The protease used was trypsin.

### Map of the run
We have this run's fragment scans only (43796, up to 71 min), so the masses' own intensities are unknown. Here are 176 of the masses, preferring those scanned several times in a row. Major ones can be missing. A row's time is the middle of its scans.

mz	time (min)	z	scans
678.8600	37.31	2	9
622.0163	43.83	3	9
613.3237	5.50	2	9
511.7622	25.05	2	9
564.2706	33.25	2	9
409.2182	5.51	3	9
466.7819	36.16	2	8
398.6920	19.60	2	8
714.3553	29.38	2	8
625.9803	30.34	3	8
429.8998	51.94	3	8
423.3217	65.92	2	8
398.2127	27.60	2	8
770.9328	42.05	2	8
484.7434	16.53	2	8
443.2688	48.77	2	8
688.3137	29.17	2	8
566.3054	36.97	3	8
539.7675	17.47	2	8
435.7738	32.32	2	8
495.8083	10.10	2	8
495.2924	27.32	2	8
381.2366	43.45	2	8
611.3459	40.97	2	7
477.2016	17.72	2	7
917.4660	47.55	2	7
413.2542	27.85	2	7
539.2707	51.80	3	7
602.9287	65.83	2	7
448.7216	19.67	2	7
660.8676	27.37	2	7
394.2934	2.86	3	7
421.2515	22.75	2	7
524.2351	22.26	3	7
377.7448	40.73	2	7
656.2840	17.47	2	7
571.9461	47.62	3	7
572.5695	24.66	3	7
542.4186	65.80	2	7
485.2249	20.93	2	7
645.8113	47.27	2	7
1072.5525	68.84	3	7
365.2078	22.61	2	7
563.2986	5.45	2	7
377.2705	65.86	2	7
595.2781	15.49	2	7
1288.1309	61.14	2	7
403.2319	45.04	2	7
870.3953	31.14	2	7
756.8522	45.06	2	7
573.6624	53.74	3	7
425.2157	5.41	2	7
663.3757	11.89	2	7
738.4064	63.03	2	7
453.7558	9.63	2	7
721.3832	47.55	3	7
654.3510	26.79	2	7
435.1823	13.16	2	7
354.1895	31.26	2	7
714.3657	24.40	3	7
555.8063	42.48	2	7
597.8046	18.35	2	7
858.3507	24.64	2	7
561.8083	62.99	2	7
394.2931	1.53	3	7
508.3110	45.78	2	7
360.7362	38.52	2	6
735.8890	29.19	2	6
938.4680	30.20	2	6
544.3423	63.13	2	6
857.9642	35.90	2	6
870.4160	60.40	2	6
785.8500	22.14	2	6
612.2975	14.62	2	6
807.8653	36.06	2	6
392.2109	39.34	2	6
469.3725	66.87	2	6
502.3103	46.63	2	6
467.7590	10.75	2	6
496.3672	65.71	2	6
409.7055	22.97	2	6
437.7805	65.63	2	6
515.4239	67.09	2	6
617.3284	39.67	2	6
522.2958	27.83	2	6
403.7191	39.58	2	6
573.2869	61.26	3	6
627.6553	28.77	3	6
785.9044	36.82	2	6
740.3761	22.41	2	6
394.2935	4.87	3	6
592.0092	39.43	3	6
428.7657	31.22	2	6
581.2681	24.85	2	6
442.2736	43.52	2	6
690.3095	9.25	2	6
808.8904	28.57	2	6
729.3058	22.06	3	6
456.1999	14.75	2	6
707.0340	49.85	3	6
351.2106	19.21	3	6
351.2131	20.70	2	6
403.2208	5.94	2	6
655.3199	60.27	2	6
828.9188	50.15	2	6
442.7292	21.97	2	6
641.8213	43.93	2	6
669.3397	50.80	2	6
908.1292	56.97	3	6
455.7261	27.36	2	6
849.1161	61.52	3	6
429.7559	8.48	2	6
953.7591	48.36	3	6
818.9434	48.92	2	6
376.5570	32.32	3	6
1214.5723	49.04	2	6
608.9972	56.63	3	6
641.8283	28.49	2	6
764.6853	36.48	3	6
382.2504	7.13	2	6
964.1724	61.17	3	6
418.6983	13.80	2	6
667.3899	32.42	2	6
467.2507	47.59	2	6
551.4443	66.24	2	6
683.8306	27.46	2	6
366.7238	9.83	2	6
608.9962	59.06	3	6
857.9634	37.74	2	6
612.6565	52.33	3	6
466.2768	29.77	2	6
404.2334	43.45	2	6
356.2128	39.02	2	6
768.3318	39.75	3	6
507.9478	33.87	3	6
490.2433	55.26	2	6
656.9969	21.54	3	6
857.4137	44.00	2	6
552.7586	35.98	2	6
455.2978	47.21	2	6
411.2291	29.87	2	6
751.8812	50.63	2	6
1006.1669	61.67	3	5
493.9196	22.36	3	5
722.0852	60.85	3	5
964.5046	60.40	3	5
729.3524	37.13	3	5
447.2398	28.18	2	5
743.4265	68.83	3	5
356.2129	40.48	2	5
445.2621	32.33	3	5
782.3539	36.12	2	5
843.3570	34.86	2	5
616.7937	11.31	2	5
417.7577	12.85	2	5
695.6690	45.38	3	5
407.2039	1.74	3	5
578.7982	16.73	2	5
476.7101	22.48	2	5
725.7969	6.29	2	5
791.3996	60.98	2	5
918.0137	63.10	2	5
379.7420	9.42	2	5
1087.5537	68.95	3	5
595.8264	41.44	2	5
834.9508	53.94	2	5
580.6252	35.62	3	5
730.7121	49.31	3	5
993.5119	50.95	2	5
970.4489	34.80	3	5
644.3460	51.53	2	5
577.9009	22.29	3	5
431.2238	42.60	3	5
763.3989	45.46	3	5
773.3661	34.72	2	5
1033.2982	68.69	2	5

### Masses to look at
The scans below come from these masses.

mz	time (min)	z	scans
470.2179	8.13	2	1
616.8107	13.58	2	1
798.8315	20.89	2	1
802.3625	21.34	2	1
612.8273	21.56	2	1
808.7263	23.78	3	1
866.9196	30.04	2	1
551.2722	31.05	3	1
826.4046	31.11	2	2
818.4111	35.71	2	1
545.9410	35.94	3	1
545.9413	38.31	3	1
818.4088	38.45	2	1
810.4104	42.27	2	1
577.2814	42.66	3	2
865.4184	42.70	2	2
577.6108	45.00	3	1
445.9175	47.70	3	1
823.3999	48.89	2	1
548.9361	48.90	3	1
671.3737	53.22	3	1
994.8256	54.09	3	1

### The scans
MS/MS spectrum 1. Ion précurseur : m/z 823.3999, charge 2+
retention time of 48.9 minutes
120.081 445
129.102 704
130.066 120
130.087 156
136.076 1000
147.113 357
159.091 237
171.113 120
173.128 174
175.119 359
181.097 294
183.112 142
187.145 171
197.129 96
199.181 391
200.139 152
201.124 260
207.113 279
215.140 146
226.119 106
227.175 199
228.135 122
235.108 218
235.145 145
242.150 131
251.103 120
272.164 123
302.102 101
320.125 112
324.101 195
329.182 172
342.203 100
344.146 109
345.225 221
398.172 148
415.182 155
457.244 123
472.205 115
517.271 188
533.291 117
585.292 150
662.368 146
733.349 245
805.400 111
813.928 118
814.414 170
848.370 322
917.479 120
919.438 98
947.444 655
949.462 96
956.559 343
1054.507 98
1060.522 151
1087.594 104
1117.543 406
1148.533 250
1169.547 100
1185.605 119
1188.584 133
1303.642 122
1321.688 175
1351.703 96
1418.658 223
Ranking: {"YC[+57.0215]SFMPVHIYLSK via the M+1 peak": "low, 40%"}
Assignments: imm Y = 136.08 | y1-H2O = 129.10 | imm F = 120.08 | y1 = 147.11 | y8 = 956.56 | b2 = 324.10 | y11 = 1321.69 | y1-NH3 = 130.09 | y9 = 1087.59

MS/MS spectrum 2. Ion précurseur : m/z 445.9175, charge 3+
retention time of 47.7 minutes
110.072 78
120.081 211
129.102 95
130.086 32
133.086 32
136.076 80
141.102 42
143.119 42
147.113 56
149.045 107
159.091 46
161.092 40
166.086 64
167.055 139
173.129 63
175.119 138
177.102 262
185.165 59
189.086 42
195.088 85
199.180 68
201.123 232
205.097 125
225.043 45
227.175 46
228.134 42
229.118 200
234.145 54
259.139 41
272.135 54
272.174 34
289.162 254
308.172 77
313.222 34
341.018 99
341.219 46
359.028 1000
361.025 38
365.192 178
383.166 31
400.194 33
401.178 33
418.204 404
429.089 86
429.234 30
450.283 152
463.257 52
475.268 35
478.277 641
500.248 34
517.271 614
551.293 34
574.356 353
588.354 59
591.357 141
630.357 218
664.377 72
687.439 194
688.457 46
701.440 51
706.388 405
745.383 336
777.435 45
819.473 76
Ranking: {"HGIGIIDIVENR": "very high, 99%"}
Assignments: b5 = 478.28 | y4 = 517.27 | b7 = 706.39 | y3 = 418.20 | y6 = 745.38 | y2 = 289.16 | int(ID-CO) = 201.12 | y5 = 630.36 | int(ID) = 229.12 | b4 = 365.19 | a5 = 450.28 | b6 = 591.36 | y1 = 175.12 | b2 = 195.09 | imm H = 110.07 | b3 = 308.17 | b8 = 819.47 | int(II-CO) = 199.18 | y2-NH3 = 272.14 | int(GIGI) = 341.22 | int(II) = 227.18 | int(GIG) = 228.13 | y4²⁺ = 259.14 | y4-NH3 = 500.25 | y3-H2O = 400.19 | y3-NH3 = 401.18

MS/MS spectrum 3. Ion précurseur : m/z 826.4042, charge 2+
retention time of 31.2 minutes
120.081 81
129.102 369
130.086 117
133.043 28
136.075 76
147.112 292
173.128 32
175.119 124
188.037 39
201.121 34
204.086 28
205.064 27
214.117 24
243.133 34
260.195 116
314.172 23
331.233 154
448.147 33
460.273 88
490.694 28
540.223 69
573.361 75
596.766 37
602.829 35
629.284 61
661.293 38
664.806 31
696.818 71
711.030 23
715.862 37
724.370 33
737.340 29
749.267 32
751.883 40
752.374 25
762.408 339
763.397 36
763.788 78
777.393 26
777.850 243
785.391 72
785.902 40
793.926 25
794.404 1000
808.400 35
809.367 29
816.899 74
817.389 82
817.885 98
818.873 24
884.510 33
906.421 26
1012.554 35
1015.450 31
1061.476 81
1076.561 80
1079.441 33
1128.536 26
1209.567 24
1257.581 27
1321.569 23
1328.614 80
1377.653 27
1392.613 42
Ranking: {"GM[+15.9949]QDKQM[+15.9949]EVLEAIK": "very high, 99%"}
Assignments: parent-CH4SO²⁺ = 794.40 | y1-H2O = 129.10 | y1 = 147.11 | y3 = 331.23 | y1-NH3 = 130.09 | y2 = 260.20 | parent-NH3²⁺ = 817.89 | y4 = 460.27 | parent-H2O²⁺ = 817.39 | y9 = 1076.56 | b12-CH4SO = 1328.61 | y5 = 573.36 | b12²⁺ = 696.82 | b9²⁺ = 540.22 | b12 = 1392.61 | b11²⁺ = 661.29 | b10²⁺ = 596.77 | y12-NH3²⁺ = 715.86 | y10²⁺ = 602.83 | b4 = 448.15 | y12²⁺ = 724.37 | b9 = 1079.44 | y8-CH4SO = 884.51 | b9-CH4SO = 1015.45 | b8²⁺ = 490.69 | b2 = 205.06 | b10-CH4SO = 1128.54 | int(LEA) = 314.17 | b11 = 1321.57

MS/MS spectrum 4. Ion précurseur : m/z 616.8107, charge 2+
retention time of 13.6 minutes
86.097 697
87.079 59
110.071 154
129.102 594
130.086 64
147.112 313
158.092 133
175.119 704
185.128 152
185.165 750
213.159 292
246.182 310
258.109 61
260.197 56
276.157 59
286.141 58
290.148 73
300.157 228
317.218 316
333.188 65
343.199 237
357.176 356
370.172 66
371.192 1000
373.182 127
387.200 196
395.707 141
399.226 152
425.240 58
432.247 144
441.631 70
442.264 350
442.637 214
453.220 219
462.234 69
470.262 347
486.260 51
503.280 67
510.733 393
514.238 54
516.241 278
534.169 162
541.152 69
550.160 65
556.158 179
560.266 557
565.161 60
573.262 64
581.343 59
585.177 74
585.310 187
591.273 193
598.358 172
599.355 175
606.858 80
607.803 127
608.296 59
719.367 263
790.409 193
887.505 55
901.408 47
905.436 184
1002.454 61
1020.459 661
Ranking: {"IVDDAKEEASR": "very high, 99%"}
Assignments: a2 = 185.17 | y1 = 175.12 | imm L/I = 86.10 | y9 = 1020.46 | y10²⁺ = 560.27 | y9²⁺ = 510.73 | b2 = 213.16 | y6 = 719.37 | y8²⁺ = 453.22 | y7-NH3²⁺ = 387.20 | y5 = 591.27 | y7 = 790.41 | y8 = 905.44 | y7²⁺ = 395.71 | y1-NH3 = 158.09 | parent-H2O²⁺ = 607.80 | y4 = 462.23 | y3 = 333.19 | y5-H2O = 573.26 | y9-H2O = 1002.45 | parent-NH3²⁺ = 608.30

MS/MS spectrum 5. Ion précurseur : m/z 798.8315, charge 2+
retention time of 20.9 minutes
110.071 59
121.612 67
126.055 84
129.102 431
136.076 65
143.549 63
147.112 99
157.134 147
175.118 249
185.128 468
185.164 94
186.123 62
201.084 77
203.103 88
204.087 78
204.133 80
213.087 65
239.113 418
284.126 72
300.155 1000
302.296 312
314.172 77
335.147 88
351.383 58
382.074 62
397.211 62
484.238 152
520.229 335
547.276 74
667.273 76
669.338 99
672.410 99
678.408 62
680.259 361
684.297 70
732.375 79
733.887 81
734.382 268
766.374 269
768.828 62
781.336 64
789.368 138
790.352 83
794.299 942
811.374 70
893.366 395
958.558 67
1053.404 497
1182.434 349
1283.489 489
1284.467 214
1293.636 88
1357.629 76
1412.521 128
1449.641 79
Ranking: {"IAETEC[+57.0215]VNC[+57.0215]GQC[+57.0215]R": "very high, 99%"}
Assignments: y6 = 794.30 | y8 = 1053.40 | y10 = 1283.49 | b2 = 185.13 | y7 = 893.37 | y5 = 680.26 | y9 = 1182.43 | y4 = 520.23 | y1 = 175.12 | a2 = 157.13 | y11 = 1412.52 | y2 = 335.15 | b3 = 314.17 | b4-H2O = 397.21

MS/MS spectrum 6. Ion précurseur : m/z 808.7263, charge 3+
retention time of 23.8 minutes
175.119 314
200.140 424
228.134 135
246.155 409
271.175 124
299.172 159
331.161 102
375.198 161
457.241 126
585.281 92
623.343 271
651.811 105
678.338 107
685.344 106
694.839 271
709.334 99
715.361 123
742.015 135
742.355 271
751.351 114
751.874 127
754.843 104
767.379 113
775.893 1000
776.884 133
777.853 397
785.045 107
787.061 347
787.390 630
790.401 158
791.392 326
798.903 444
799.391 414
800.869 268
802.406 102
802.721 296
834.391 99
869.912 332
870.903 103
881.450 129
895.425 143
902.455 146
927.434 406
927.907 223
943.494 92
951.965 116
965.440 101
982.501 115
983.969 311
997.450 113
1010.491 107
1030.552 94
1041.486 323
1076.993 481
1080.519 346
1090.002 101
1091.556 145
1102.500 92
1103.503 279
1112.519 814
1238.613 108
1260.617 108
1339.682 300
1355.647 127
Ranking: {"AKAADLDAIHDTVHEM[+15.9949]AKDEAR via the M+1 peak": "very high, 99%"}
Assignments: y20²⁺ = 1112.52 | parent-CH4SO³⁺ 13C = 787.39 | y19²⁺ = 1076.99 | b2 = 200.14 | y2 = 246.16 | y16²⁺ = 927.43 | y13²⁺ = 777.85 | parent-CH4SO³⁺ = 787.06 | b20-H2O²⁺ = 1080.52 | y15²⁺ = 869.91 | y18²⁺ = 1041.49 | y1 = 175.12 | y17²⁺ = 983.97 | parent-NH3³⁺ = 802.72 | y20-H2O²⁺ = 1103.50 | y20³⁺ 13C = 742.36 | y3 = 375.20 | y16-CH4SO²⁺ = 895.43 | y20³⁺ = 742.02 | b5 = 457.24 | b3 = 271.18 | y17-CH4SO²⁺ = 951.97 | y11-CH4SO = 1238.61 | b7 = 685.34 | y11²⁺ = 651.81 | y8 = 965.44 | y14²⁺ = 834.39 | y12²⁺ = 709.33 | y9 = 1102.50

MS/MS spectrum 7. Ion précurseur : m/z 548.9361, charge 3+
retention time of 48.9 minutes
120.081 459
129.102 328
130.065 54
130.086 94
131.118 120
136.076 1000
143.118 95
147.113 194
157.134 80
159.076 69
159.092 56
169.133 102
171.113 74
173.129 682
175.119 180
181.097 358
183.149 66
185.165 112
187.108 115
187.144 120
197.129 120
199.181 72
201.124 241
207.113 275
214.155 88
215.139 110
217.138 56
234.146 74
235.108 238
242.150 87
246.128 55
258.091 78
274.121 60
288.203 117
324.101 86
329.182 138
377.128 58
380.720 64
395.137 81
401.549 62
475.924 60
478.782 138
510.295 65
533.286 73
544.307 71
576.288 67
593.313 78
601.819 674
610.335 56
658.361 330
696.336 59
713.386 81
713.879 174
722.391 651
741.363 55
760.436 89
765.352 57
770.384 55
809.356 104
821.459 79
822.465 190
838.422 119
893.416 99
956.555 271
Ranking: {"YC[+57.0215]SFMPVHIYLSK": "very high, 99%"}
Assignments: imm Y = 136.08 | imm F = 120.08 | y1-H2O = 129.10 | y8 = 956.56 | y1 = 147.11 | y8²⁺ = 478.78 | y1-NH3 = 130.09 | y6 = 760.44 | b2 = 324.10 | int(C[+57.0215]SF) = 395.14 | y2 = 234.15 | y9²⁺ = 544.31 | y4 = 510.30 | y6²⁺ = 380.72 | int(C[+57.0215]SF-H2O) = 377.13 | int(PVHIY) = 610.34 | y12²⁺ = 741.36

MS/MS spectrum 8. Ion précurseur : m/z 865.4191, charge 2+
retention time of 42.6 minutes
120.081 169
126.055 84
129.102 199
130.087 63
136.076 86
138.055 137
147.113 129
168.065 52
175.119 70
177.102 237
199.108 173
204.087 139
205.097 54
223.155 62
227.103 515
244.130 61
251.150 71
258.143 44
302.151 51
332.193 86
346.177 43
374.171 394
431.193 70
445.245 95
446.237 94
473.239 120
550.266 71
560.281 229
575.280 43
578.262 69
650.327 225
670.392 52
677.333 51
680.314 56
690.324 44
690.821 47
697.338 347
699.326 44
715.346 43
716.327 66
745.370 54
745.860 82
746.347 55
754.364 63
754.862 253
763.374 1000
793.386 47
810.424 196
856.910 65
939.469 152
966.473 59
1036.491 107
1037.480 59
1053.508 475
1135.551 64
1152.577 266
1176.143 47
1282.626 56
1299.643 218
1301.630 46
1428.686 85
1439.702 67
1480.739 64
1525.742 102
Ranking: {"GFPEFVNELHNNGQK": "very high, 99%"}
Assignments: y13²⁺ = 763.37 | int(PE) = 227.10 | y9 = 1053.51 | int(FPE) = 374.17 | y6 = 697.34 | y10 = 1152.58 | y13-NH3²⁺ = 754.86 | a2 = 177.10 | y5 = 560.28 | y11²⁺ = 650.33 | y11 = 1299.64 | y1-H2O = 129.10 | y7 = 810.42 | int(PE-CO) = 199.11 | imm F = 120.08 | y8 = 939.47 | y1 = 147.11 | int(PEFV) = 473.24 | y9-NH3 = 1036.49 | y13 = 1525.74 | y4 = 446.24 | y3 = 332.19 | y12 = 1428.69 | int(LH) = 251.15 | a5 = 550.27 | b4 = 431.19 | b5 = 578.26 | int(PEFVNE) = 716.33 | parent-NH3²⁺ = 856.91 | y10-NH3 = 1135.55 | y1-NH3 = 130.09 | y13-H2O²⁺ = 754.36 | int(LH-CO) = 223.16 | y6-NH3 = 680.31 | y11-NH3 = 1282.63 | b2 = 205.10 | b3 = 302.15 | b6 = 677.33 | b12-H2O²⁺ = 690.82 | y2-NH3 = 258.14

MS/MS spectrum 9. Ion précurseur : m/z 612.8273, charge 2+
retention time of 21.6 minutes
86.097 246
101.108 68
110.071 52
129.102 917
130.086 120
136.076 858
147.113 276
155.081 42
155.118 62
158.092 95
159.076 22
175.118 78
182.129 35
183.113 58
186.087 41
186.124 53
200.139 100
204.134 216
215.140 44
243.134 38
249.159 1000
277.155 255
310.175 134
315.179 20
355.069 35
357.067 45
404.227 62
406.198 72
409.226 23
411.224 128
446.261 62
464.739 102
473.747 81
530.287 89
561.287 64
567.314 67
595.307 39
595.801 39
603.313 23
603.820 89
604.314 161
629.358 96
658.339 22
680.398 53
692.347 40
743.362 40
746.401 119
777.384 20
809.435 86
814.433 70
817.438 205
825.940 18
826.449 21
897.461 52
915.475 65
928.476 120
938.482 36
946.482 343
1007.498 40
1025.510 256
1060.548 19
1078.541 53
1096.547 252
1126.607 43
Ranking: {"KASEELGVTYK": "very high, 99%"}
Assignments: y1-H2O = 129.10 | imm Y = 136.08 | y1 = 147.11 | y9 = 1025.51 | y10 = 1096.55 | imm L/I = 86.10 | parent-NH3²⁺ = 604.31 | y2 = 310.18 | y3 = 411.22 | y1-NH3 = 130.09 | b2 = 200.14 | parent-H2O²⁺ = 603.82 | y7 = 809.44 | b8 = 814.43 | a1 = 101.11 | y5 = 567.31 | b9 = 915.48 | b2-NH3 = 183.11 | b10 = 1078.54 | y6 = 680.40 | b9-H2O = 897.46 | int(EL-CO) = 215.14 | y9-H2O = 1007.50 | int(EL) = 243.13 | y8 = 938.48 | b2-H2O = 182.13 | b6 = 658.34 | int(AS) = 159.08

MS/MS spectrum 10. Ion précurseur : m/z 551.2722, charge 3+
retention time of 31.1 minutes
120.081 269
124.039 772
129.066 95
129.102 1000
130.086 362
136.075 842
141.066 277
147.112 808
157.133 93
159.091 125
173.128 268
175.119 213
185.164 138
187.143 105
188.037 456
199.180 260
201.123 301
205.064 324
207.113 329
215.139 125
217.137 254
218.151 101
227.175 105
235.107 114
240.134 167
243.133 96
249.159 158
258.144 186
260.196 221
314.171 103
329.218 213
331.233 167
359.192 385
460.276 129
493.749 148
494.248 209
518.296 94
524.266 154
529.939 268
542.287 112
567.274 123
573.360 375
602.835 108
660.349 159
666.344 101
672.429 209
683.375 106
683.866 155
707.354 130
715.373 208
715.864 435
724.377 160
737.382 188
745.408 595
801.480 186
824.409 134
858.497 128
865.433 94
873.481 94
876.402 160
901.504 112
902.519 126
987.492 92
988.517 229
Same neutral mass as scan 3, at another charge and at about the same time. The peaks in common include that scan's b2, y1, y2, y3, y4, y5, y10²⁺ and y12²⁺.
Ranking: {"GM[+15.9949]QDKQM[+15.9949]EVLEAIK": "very high, 99%"}
Assignments: y1-H2O = 129.10 | y1 = 147.11 | y12-NH3²⁺ = 715.86 | y5 = 573.36 | y1-NH3 = 130.09 | b2 = 205.06 | b2-CH4SO = 141.07 | parent-CH4SO³⁺ = 529.94 | y2 = 260.20 | y6 = 672.43 | y12-H2O²⁺ = 715.37 | y3 = 331.23 | y12²⁺ = 724.38 | y11²⁺ = 660.35 | y4 = 460.28 | y10²⁺ = 602.84 | int(LEA) = 314.17

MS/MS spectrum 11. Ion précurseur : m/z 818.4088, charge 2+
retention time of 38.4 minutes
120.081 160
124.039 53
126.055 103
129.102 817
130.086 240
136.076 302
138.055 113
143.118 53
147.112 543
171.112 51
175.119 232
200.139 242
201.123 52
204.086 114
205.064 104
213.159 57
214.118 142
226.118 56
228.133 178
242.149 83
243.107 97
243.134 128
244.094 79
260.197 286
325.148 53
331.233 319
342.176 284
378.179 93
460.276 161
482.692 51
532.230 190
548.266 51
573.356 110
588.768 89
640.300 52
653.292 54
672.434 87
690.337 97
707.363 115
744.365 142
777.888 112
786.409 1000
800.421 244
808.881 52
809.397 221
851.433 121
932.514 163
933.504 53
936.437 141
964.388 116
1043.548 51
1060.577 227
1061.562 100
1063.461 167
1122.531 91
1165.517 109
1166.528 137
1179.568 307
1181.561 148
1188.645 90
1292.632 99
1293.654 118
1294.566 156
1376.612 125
Against scan 3, this peptide measures about 15.99 Da lighter. The peaks in common include scan 3's b2, y1, y2, y3, y4 and y5. Shifted by that mass, divided by the ion's charge: that scan's b8²⁺ to 482.69, b9 to 1063.46, b9²⁺ to 532.23, b10²⁺ to 588.77, b11²⁺ to 653.29.
Ranking: {"GM[+15.9949]QDKQMEVLEAIK": "very high, 99%"}
Assignments: parent-CH4SO²⁺ = 786.41 | y1-H2O = 129.10 | y1 = 147.11 | y3 = 331.23 | y2 = 260.20 | y1-NH3 = 130.09 | y9 = 1060.58 | parent-H2O²⁺ = 809.40 | b9²⁺ = 532.23 | b9 = 1063.46 | y8 = 932.51 | y4 = 460.28 | b12 = 1376.61 | b8 = 964.39 | y12-H2O²⁺ = 707.36 | y5 = 573.36 | b2 = 205.06 | y10 = 1188.65 | b10²⁺ = 588.77 | y6 = 672.43 | b11²⁺ = 653.29 | b6-CH4SO = 640.30 | y9-NH3 = 1043.55 | b8²⁺ = 482.69

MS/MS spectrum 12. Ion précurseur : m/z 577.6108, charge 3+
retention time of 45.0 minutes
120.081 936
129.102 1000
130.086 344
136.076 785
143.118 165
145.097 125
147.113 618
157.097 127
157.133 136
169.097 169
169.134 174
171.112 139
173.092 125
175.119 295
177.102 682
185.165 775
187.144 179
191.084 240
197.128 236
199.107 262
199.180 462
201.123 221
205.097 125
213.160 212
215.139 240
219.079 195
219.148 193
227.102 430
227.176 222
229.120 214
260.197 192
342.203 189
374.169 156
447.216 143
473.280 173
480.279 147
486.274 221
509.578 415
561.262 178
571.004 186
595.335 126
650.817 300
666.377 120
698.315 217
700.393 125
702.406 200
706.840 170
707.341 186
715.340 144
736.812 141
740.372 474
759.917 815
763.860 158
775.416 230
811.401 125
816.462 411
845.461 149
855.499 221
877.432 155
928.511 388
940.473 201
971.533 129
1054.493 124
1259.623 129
Relative to scan 8, this peptide measures about 0.99 Da heavier. The peaks in common include that scan's b2 and y1. Shifted by that mass: that scan's y4 to 447.22, y5 to 561.26, y6 to 698.32, y7 to 811.40, y9 to 1054.49.
Ranking: {"GFPEFVNELHNN[+0.9840]GQK": "moderate, 75%", "GFPEFVNELHNNGQ[+0.9840]K": "very low, 15%"}
Assignments for the first candidate: y1-H2O = 129.10 | imm F = 120.08 | a2 = 177.10 | y1 = 147.11 | y13³⁺ = 509.58 | y1-NH3 = 130.09 | y11²⁺ = 650.82 | y6 = 698.32 | y5 = 561.26 | y13²⁺ = 763.86 | int(FPE) = 374.17 | y12²⁺ = 715.34 | y4 = 447.22 | b2 = 205.10 | y7 = 811.40 | y9 = 1054.49

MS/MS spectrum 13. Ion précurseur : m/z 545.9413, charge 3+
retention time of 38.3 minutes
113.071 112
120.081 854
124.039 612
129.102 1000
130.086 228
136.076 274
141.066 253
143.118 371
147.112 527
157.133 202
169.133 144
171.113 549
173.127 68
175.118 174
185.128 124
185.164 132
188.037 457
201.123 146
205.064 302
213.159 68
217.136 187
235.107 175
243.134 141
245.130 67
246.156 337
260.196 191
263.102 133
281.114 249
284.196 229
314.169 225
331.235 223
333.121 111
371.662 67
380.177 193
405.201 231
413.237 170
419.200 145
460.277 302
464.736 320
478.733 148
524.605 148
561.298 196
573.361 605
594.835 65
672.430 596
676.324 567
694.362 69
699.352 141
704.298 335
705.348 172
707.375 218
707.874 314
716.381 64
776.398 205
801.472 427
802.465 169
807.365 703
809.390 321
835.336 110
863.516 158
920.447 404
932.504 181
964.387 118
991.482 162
Same neutral mass as scan 11, at another charge and at about the same time. Recurring here: scan 11's b8, y1, y2, y3, y4, y5, y6 and y8.
Ranking: {"GM[+15.9949]QDKQMEVLEAIK": "very high, 99%"}
Assignments: y1-H2O = 129.10 | y5 = 573.36 | y6 = 672.43 | y1 = 147.11 | y7 = 801.47 | b6 = 704.30 | y12-NH3²⁺ = 707.87 | b2 = 205.06 | y4 = 460.28 | b2-CH4SO = 141.07 | y1-NH3 = 130.09 | int(LEA) = 314.17 | y3 = 331.24 | y12-H2O²⁺ = 707.38 | y2 = 260.20 | y8 = 932.50 | int(VLEA) = 413.24 | parent-CH4SO³⁺ = 524.61 | b8 = 964.39 | b3 = 333.12 | b7 = 835.34 | y10²⁺ = 594.84 | y12²⁺ = 716.38

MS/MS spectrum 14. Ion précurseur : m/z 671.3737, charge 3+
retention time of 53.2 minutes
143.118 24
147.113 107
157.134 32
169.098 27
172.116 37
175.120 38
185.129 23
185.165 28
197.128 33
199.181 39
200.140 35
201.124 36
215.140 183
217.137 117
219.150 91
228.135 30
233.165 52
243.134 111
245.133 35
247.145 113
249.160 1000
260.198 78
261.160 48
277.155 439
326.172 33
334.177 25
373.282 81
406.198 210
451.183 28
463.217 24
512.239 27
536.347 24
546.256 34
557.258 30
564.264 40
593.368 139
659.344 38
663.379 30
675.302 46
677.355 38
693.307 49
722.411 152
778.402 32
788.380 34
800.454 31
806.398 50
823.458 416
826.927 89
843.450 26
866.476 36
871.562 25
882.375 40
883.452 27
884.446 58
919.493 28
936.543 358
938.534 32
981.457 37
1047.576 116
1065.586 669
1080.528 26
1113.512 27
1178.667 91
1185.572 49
Ranking: not identified

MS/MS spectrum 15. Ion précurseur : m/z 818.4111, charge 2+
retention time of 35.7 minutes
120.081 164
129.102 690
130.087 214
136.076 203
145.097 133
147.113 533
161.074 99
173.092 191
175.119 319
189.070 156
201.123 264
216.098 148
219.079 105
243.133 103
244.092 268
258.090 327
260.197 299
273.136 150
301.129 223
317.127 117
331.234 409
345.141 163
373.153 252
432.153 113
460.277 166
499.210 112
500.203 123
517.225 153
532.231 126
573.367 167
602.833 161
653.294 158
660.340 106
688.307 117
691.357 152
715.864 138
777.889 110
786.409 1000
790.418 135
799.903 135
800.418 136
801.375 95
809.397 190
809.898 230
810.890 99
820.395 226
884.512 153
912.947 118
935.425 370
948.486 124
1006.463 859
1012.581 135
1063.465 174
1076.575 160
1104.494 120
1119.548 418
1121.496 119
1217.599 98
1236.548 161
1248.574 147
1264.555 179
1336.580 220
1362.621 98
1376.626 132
Same precursor as scan 11, but 3 min earlier. A modification may sit on another residue here, which would move the fragments between the two sites. Recurring here: that scan's b9²⁺, b11²⁺, b12, y1, y2, y3, y4 and y5.
Ranking: {"GMQDKQM[+15.9949]EVLEAIK": "very high, 99%"}
Assignments: parent-CH4SO²⁺ = 786.41 | y1-H2O = 129.10 | y1 = 147.11 | y3 = 331.23 | y2 = 260.20 | parent-NH3²⁺ = 809.90 | y1-NH3 = 130.09 | parent-H2O²⁺ = 809.40 | b9 = 1063.47 | y5 = 573.37 | y4 = 460.28 | y10²⁺ = 602.83 | y9 = 1076.58 | b11²⁺ = 653.29 | b2 = 189.07 | y8-CH4SO = 884.51 | y12-NH3²⁺ = 715.86 | b12 = 1376.63 | b9²⁺ = 532.23 | b6 = 688.31 | b3 = 317.13 | b4 = 432.15 | y11²⁺ = 660.34 | a2 = 161.07

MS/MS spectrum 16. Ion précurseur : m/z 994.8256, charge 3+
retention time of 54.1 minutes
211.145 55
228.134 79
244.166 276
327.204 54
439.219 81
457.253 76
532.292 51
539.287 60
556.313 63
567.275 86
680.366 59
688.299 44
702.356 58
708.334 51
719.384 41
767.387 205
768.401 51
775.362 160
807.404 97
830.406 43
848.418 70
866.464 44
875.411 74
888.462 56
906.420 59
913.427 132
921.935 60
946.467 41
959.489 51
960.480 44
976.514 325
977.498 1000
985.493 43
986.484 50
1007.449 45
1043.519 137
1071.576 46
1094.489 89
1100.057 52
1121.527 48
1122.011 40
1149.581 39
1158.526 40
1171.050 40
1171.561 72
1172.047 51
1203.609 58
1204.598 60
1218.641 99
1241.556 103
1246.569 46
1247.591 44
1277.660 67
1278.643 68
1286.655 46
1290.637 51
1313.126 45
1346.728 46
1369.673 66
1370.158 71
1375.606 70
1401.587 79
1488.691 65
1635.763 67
Ranking: {"VRFEPMDANGEELFKFDSEVVGGAIPK via the M+1 peak": "high, 90%"}
Assignments: y2 = 244.17 | y12 = 1218.64 | b7 = 875.41 | b20²⁺ 13C = 1171.56 | b12 = 1375.61 | b14 = 1635.76 | b25²⁺ = 1369.67 | b13 = 1488.69 | b4 = 532.29 | b19²⁺ = 1121.53 | y11 = 1071.58 | y13 = 1346.73 | b11 = 1246.57 | b24²⁺ = 1313.13 | b12²⁺ = 688.30 | b8 = 946.47 | b20²⁺ = 1171.05

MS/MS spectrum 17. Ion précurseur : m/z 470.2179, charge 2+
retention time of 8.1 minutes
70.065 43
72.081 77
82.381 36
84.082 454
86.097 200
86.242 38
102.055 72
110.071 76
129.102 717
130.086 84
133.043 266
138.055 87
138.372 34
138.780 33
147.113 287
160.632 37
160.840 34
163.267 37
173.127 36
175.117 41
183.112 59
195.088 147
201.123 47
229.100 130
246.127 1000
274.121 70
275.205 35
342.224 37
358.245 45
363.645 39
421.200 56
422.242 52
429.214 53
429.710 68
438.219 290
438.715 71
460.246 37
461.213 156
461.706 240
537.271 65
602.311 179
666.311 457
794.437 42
Ranking: {"C[+57.0215]LEDM[+15.9949]KK": "very high, 99%"}
Assignments: a2 = 246.13 | y1-H2O = 129.10 | y5 = 666.31 | imm K-NH3 = 84.08 | parent-CH4SO²⁺ = 438.22 | y1 = 147.11 | a1 = 133.04 | parent-NH3²⁺ = 461.71 | imm L/I = 86.10 | y5-CH4SO = 602.31 | parent-H2O²⁺ = 461.21 | y1-NH3 = 130.09 | imm E = 102.06 | b2 = 274.12 | y4 = 537.27 | y3 = 422.24 | y3-CH4SO = 358.25 | y2 = 275.21

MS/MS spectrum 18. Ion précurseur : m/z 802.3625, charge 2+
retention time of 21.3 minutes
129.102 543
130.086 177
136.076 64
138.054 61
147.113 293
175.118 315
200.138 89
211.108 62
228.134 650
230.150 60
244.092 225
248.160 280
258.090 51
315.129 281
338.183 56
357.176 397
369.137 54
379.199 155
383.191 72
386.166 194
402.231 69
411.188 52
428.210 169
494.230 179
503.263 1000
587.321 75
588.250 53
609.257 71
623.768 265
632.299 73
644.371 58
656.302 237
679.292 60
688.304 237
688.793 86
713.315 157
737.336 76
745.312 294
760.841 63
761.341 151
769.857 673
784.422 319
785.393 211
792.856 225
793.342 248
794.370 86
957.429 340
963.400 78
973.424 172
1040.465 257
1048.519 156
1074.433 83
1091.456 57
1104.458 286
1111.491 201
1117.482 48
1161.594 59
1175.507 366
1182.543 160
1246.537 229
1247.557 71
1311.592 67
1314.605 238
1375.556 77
Ranking: {"INEAAM[+15.9949]GYKDDMTK via the M+1 peak": "very high, 99%"}
Assignments: parent-CH4SO²⁺ = 769.86 | b2 = 228.13 | y1-H2O = 129.10 | b3 = 357.18 | y10 = 1175.51 | y8 = 957.43 | y13²⁺ = 745.31 | y1 = 147.11 | y9 = 1104.46 | int(NEA) = 315.13 | y2 = 248.16 | y11²⁺ = 623.77 | y9-CH4SO = 1040.47 | parent-NH3²⁺ = 793.34 | y12²⁺ = 688.30 | y11 = 1246.54 | int(NE) = 244.09 | parent-H2O²⁺ = 792.86 | int(NEAA) = 386.17 | y4 = 494.23 | y1-NH3 = 130.09 | b4 = 428.21 | y11-CH4SO = 1182.54 | y13-CH4SO²⁺ = 713.32 | y3 = 379.20 | a2 = 200.14 | y6 = 737.34 | y5 = 609.26 | imm Y = 136.08 | b2-NH3 = 211.11 | y12-H2O²⁺ = 679.29 | y2-H2O = 230.15 | y10²⁺ = 588.25 | b4-NH3 = 411.19

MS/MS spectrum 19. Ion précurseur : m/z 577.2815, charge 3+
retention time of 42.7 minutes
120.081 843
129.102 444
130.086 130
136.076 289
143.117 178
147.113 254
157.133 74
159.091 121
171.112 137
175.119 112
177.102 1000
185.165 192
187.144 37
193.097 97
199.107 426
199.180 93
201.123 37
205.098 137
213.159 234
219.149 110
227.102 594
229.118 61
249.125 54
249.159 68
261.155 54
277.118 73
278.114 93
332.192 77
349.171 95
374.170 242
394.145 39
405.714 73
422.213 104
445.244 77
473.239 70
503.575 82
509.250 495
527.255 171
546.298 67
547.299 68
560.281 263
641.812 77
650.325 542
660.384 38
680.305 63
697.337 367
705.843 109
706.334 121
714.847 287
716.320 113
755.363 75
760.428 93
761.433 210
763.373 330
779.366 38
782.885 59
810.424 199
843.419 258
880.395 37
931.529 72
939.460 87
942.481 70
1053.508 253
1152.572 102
Same neutral mass as scan 8, in a different charge state and at about the same time. The peaks in common include that scan's y5, y6, y7, y8, y9, y10, y11²⁺ and y13²⁺.
Ranking: {"GFPEFVNELHNNGQK": "very high, 99%"}
Assignments: a2 = 177.10 | imm F = 120.08 | int(PE) = 227.10 | y11²⁺ = 650.33 | y13³⁺ = 509.25 | y1-H2O = 129.10 | int(PE-CO) = 199.11 | y6 = 697.34 | y13²⁺ = 763.37 | y12²⁺ = 714.85 | y5 = 560.28 | y1 = 147.11 | y9 = 1053.51 | int(FPE) = 374.17 | y7 = 810.42 | y9²⁺ = 527.26 | b2 = 205.10 | y1-NH3 = 130.09 | y12-NH3²⁺ = 706.33 | int(PEFVNE) = 716.32 | y12-H2O²⁺ = 705.84 | y10 = 1152.57 | y6²⁺ = 349.17 | y8 = 939.46 | y3 = 332.19 | y11-NH3²⁺ = 641.81 | int(EF) = 277.12 | y7²⁺ = 405.71 | int(PEFV) = 473.24 | y6-NH3 = 680.31 | int(EF-CO) = 249.13

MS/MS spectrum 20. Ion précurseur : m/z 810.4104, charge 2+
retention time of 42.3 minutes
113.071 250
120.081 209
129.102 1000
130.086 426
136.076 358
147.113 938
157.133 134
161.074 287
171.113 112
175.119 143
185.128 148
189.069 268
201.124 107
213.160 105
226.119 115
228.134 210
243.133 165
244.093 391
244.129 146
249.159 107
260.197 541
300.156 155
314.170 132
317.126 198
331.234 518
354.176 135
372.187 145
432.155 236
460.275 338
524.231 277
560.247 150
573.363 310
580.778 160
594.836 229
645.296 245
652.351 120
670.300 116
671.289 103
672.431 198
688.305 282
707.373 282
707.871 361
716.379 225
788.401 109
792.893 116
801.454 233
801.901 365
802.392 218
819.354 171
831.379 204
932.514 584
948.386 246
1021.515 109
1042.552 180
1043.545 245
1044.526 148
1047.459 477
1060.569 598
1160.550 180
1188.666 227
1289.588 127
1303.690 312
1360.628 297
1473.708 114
Against scan 13, this peptide measures about 16.00 Da lighter. The peaks in common include scan 13's y2, y3, y4, y5, y6, y8, y10²⁺ and y12²⁺. Shifted by that mass: scan 13's b2 to 189.07, b3 to 317.13, b6 to 688.31, b7 to 819.35, b8 to 948.39.
Ranking: {"GMQDKQMEVLEAIK": "very high, 99%"}
Assignments: y1-H2O = 129.10 | y1 = 147.11 | y9 = 1060.57 | y8 = 932.51 | y2 = 260.20 | y3 = 331.23 | b9 = 1047.46 | y1-NH3 = 130.09 | int(QD) = 244.09 | parent-NH3²⁺ = 801.90 | y12-NH3²⁺ = 707.87 | y4 = 460.28 | y11 = 1303.69 | y5 = 573.36 | b12 = 1360.63 | a2 = 161.07 | b6 = 688.31 | y12-H2O²⁺ = 707.37 | b9²⁺ = 524.23 | b2 = 189.07 | b8 = 948.39 | y9-NH3 = 1043.55 | b11²⁺ = 645.30 | b4 = 432.16 | y10²⁺ = 594.84 | y10 = 1188.67 | y12²⁺ = 716.38 | y6 = 672.43 | b3 = 317.13 | y9-H2O = 1042.55 | b10 = 1160.55 | b7 = 819.35 | int(LE) = 243.13 | b10²⁺ = 580.78 | b5 = 560.25 | int(AI) = 185.13 | int(DK) = 244.13 | int(QDK) = 372.19 | int(AI-CO) = 157.13 | int(LEA) = 314.17 | b11 = 1289.59 | y11²⁺ = 652.35 | b6-H2O = 670.30 | b13 = 1473.71 | int(VL) = 213.16 | b6-NH3 = 671.29

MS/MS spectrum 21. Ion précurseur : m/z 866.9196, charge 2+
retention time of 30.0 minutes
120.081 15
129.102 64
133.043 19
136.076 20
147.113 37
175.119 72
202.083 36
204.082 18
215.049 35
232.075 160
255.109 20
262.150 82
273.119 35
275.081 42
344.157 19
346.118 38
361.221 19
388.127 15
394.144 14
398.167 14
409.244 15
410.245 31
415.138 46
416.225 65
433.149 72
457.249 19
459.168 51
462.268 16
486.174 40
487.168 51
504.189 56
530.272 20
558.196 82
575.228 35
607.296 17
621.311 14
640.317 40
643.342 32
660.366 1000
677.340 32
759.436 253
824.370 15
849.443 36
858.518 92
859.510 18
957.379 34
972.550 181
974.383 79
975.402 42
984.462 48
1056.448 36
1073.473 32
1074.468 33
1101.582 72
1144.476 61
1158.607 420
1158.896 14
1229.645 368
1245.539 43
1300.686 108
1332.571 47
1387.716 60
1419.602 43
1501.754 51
Ranking: {"AC[+57.0215]NSAAGENVVPTTVSR": "very high, 99%"}
Assignments: y6 = 660.37 | y11 = 1158.61 | y12 = 1229.65 | y7 = 759.44 | y9 = 972.55 | b2 = 232.08 | y13 = 1300.69 | b6-NH3 = 558.20 | y2 = 262.15 | b10 = 974.38 | y10 = 1101.58 | y1 = 175.12 | b4 = 433.15 | y14 = 1387.72 | b5 = 504.19 | y15 = 1501.75 | b5-NH3 = 487.17 | b4-H2O = 415.14 | int(C[+57.0215]N) = 275.08 | b5-H2O = 486.17 | b3 = 346.12 | int(NS) = 202.08 | b11-NH3 = 1056.45 | b6 = 575.23 | int(NSA) = 273.12 | b10-NH3 = 957.38 | b11 13C = 1074.47 | y6-NH3 = 643.34 | b11 = 1073.47 | int(NSA-H2O) = 255.11 | int(NSAA) = 344.16 | y3 = 361.22 | imm C(cam) = 133.04 | a2 = 204.08 | y4 = 462.27

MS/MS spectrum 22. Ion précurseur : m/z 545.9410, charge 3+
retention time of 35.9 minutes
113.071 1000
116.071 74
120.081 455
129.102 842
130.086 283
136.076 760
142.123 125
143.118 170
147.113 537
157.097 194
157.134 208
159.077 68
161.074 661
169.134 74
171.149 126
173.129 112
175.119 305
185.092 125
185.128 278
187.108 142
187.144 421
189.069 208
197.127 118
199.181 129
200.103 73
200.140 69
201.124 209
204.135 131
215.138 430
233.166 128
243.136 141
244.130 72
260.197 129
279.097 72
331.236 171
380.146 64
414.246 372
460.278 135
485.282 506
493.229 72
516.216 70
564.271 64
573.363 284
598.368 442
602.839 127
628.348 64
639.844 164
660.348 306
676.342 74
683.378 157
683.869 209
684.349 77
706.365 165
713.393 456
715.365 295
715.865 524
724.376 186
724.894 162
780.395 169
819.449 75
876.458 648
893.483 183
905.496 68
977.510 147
The same precursor as scan 13, but 2 min earlier. A modification may sit on another residue here, which would move the fragments between the two sites. Shared peaks include scan 13's y1, y2, y3, y4 and y5.
Ranking: {"GMQDKQM[+15.9949]EVLEAIK": "very high, 99%"}
Assignments: y1-H2O = 129.10 | a2 = 161.07 | y1 = 147.11 | y12-NH3²⁺ = 715.87 | y11²⁺ = 660.35 | y12-H2O²⁺ = 715.37 | y5 = 573.36 | y1-NH3 = 130.09 | b2 = 189.07 | y12²⁺ = 724.38 | y3 = 331.24 | y4 = 460.28 | y2 = 260.20 | y10²⁺ = 602.84 | y11-CH4SO²⁺ = 628.35

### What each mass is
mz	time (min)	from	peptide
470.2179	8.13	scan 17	C[+57.0215]LEDM[+15.9949]KK
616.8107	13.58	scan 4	IVDDAKEEASR
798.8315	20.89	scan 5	IAETEC[+57.0215]VNC[+57.0215]GQC[+57.0215]R
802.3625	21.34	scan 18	INEAAM[+15.9949]GYKDDMTK via the M+1 peak
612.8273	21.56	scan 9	KASEELGVTYK
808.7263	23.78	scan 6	AKAADLDAIHDTVHEM[+15.9949]AKDEAR via the M+1 peak
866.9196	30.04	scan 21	AC[+57.0215]NSAAGENVVPTTVSR
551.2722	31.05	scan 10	GM[+15.9949]QDKQM[+15.9949]EVLEAIK
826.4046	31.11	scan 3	GM[+15.9949]QDKQM[+15.9949]EVLEAIK
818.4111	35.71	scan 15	GMQDKQM[+15.9949]EVLEAIK
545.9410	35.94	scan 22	GMQDKQM[+15.9949]EVLEAIK
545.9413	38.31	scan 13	GM[+15.9949]QDKQMEVLEAIK
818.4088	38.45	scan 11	GM[+15.9949]QDKQMEVLEAIK
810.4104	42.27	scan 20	GMQDKQMEVLEAIK
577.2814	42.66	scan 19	GFPEFVNELHNNGQK
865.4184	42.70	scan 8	GFPEFVNELHNNGQK
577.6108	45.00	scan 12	GFPEFVNELHNN[+0.9840]GQK (site uncertain)
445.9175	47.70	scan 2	HGIGIIDIVENR
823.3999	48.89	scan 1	YC[+57.0215]SFMPVHIYLSK via the M+1 peak (only a guess)
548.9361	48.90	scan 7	YC[+57.0215]SFMPVHIYLSK
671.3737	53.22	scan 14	not assigned
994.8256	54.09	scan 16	VRFEPMDANGEELFKFDSEVVGGAIPK via the M+1 peak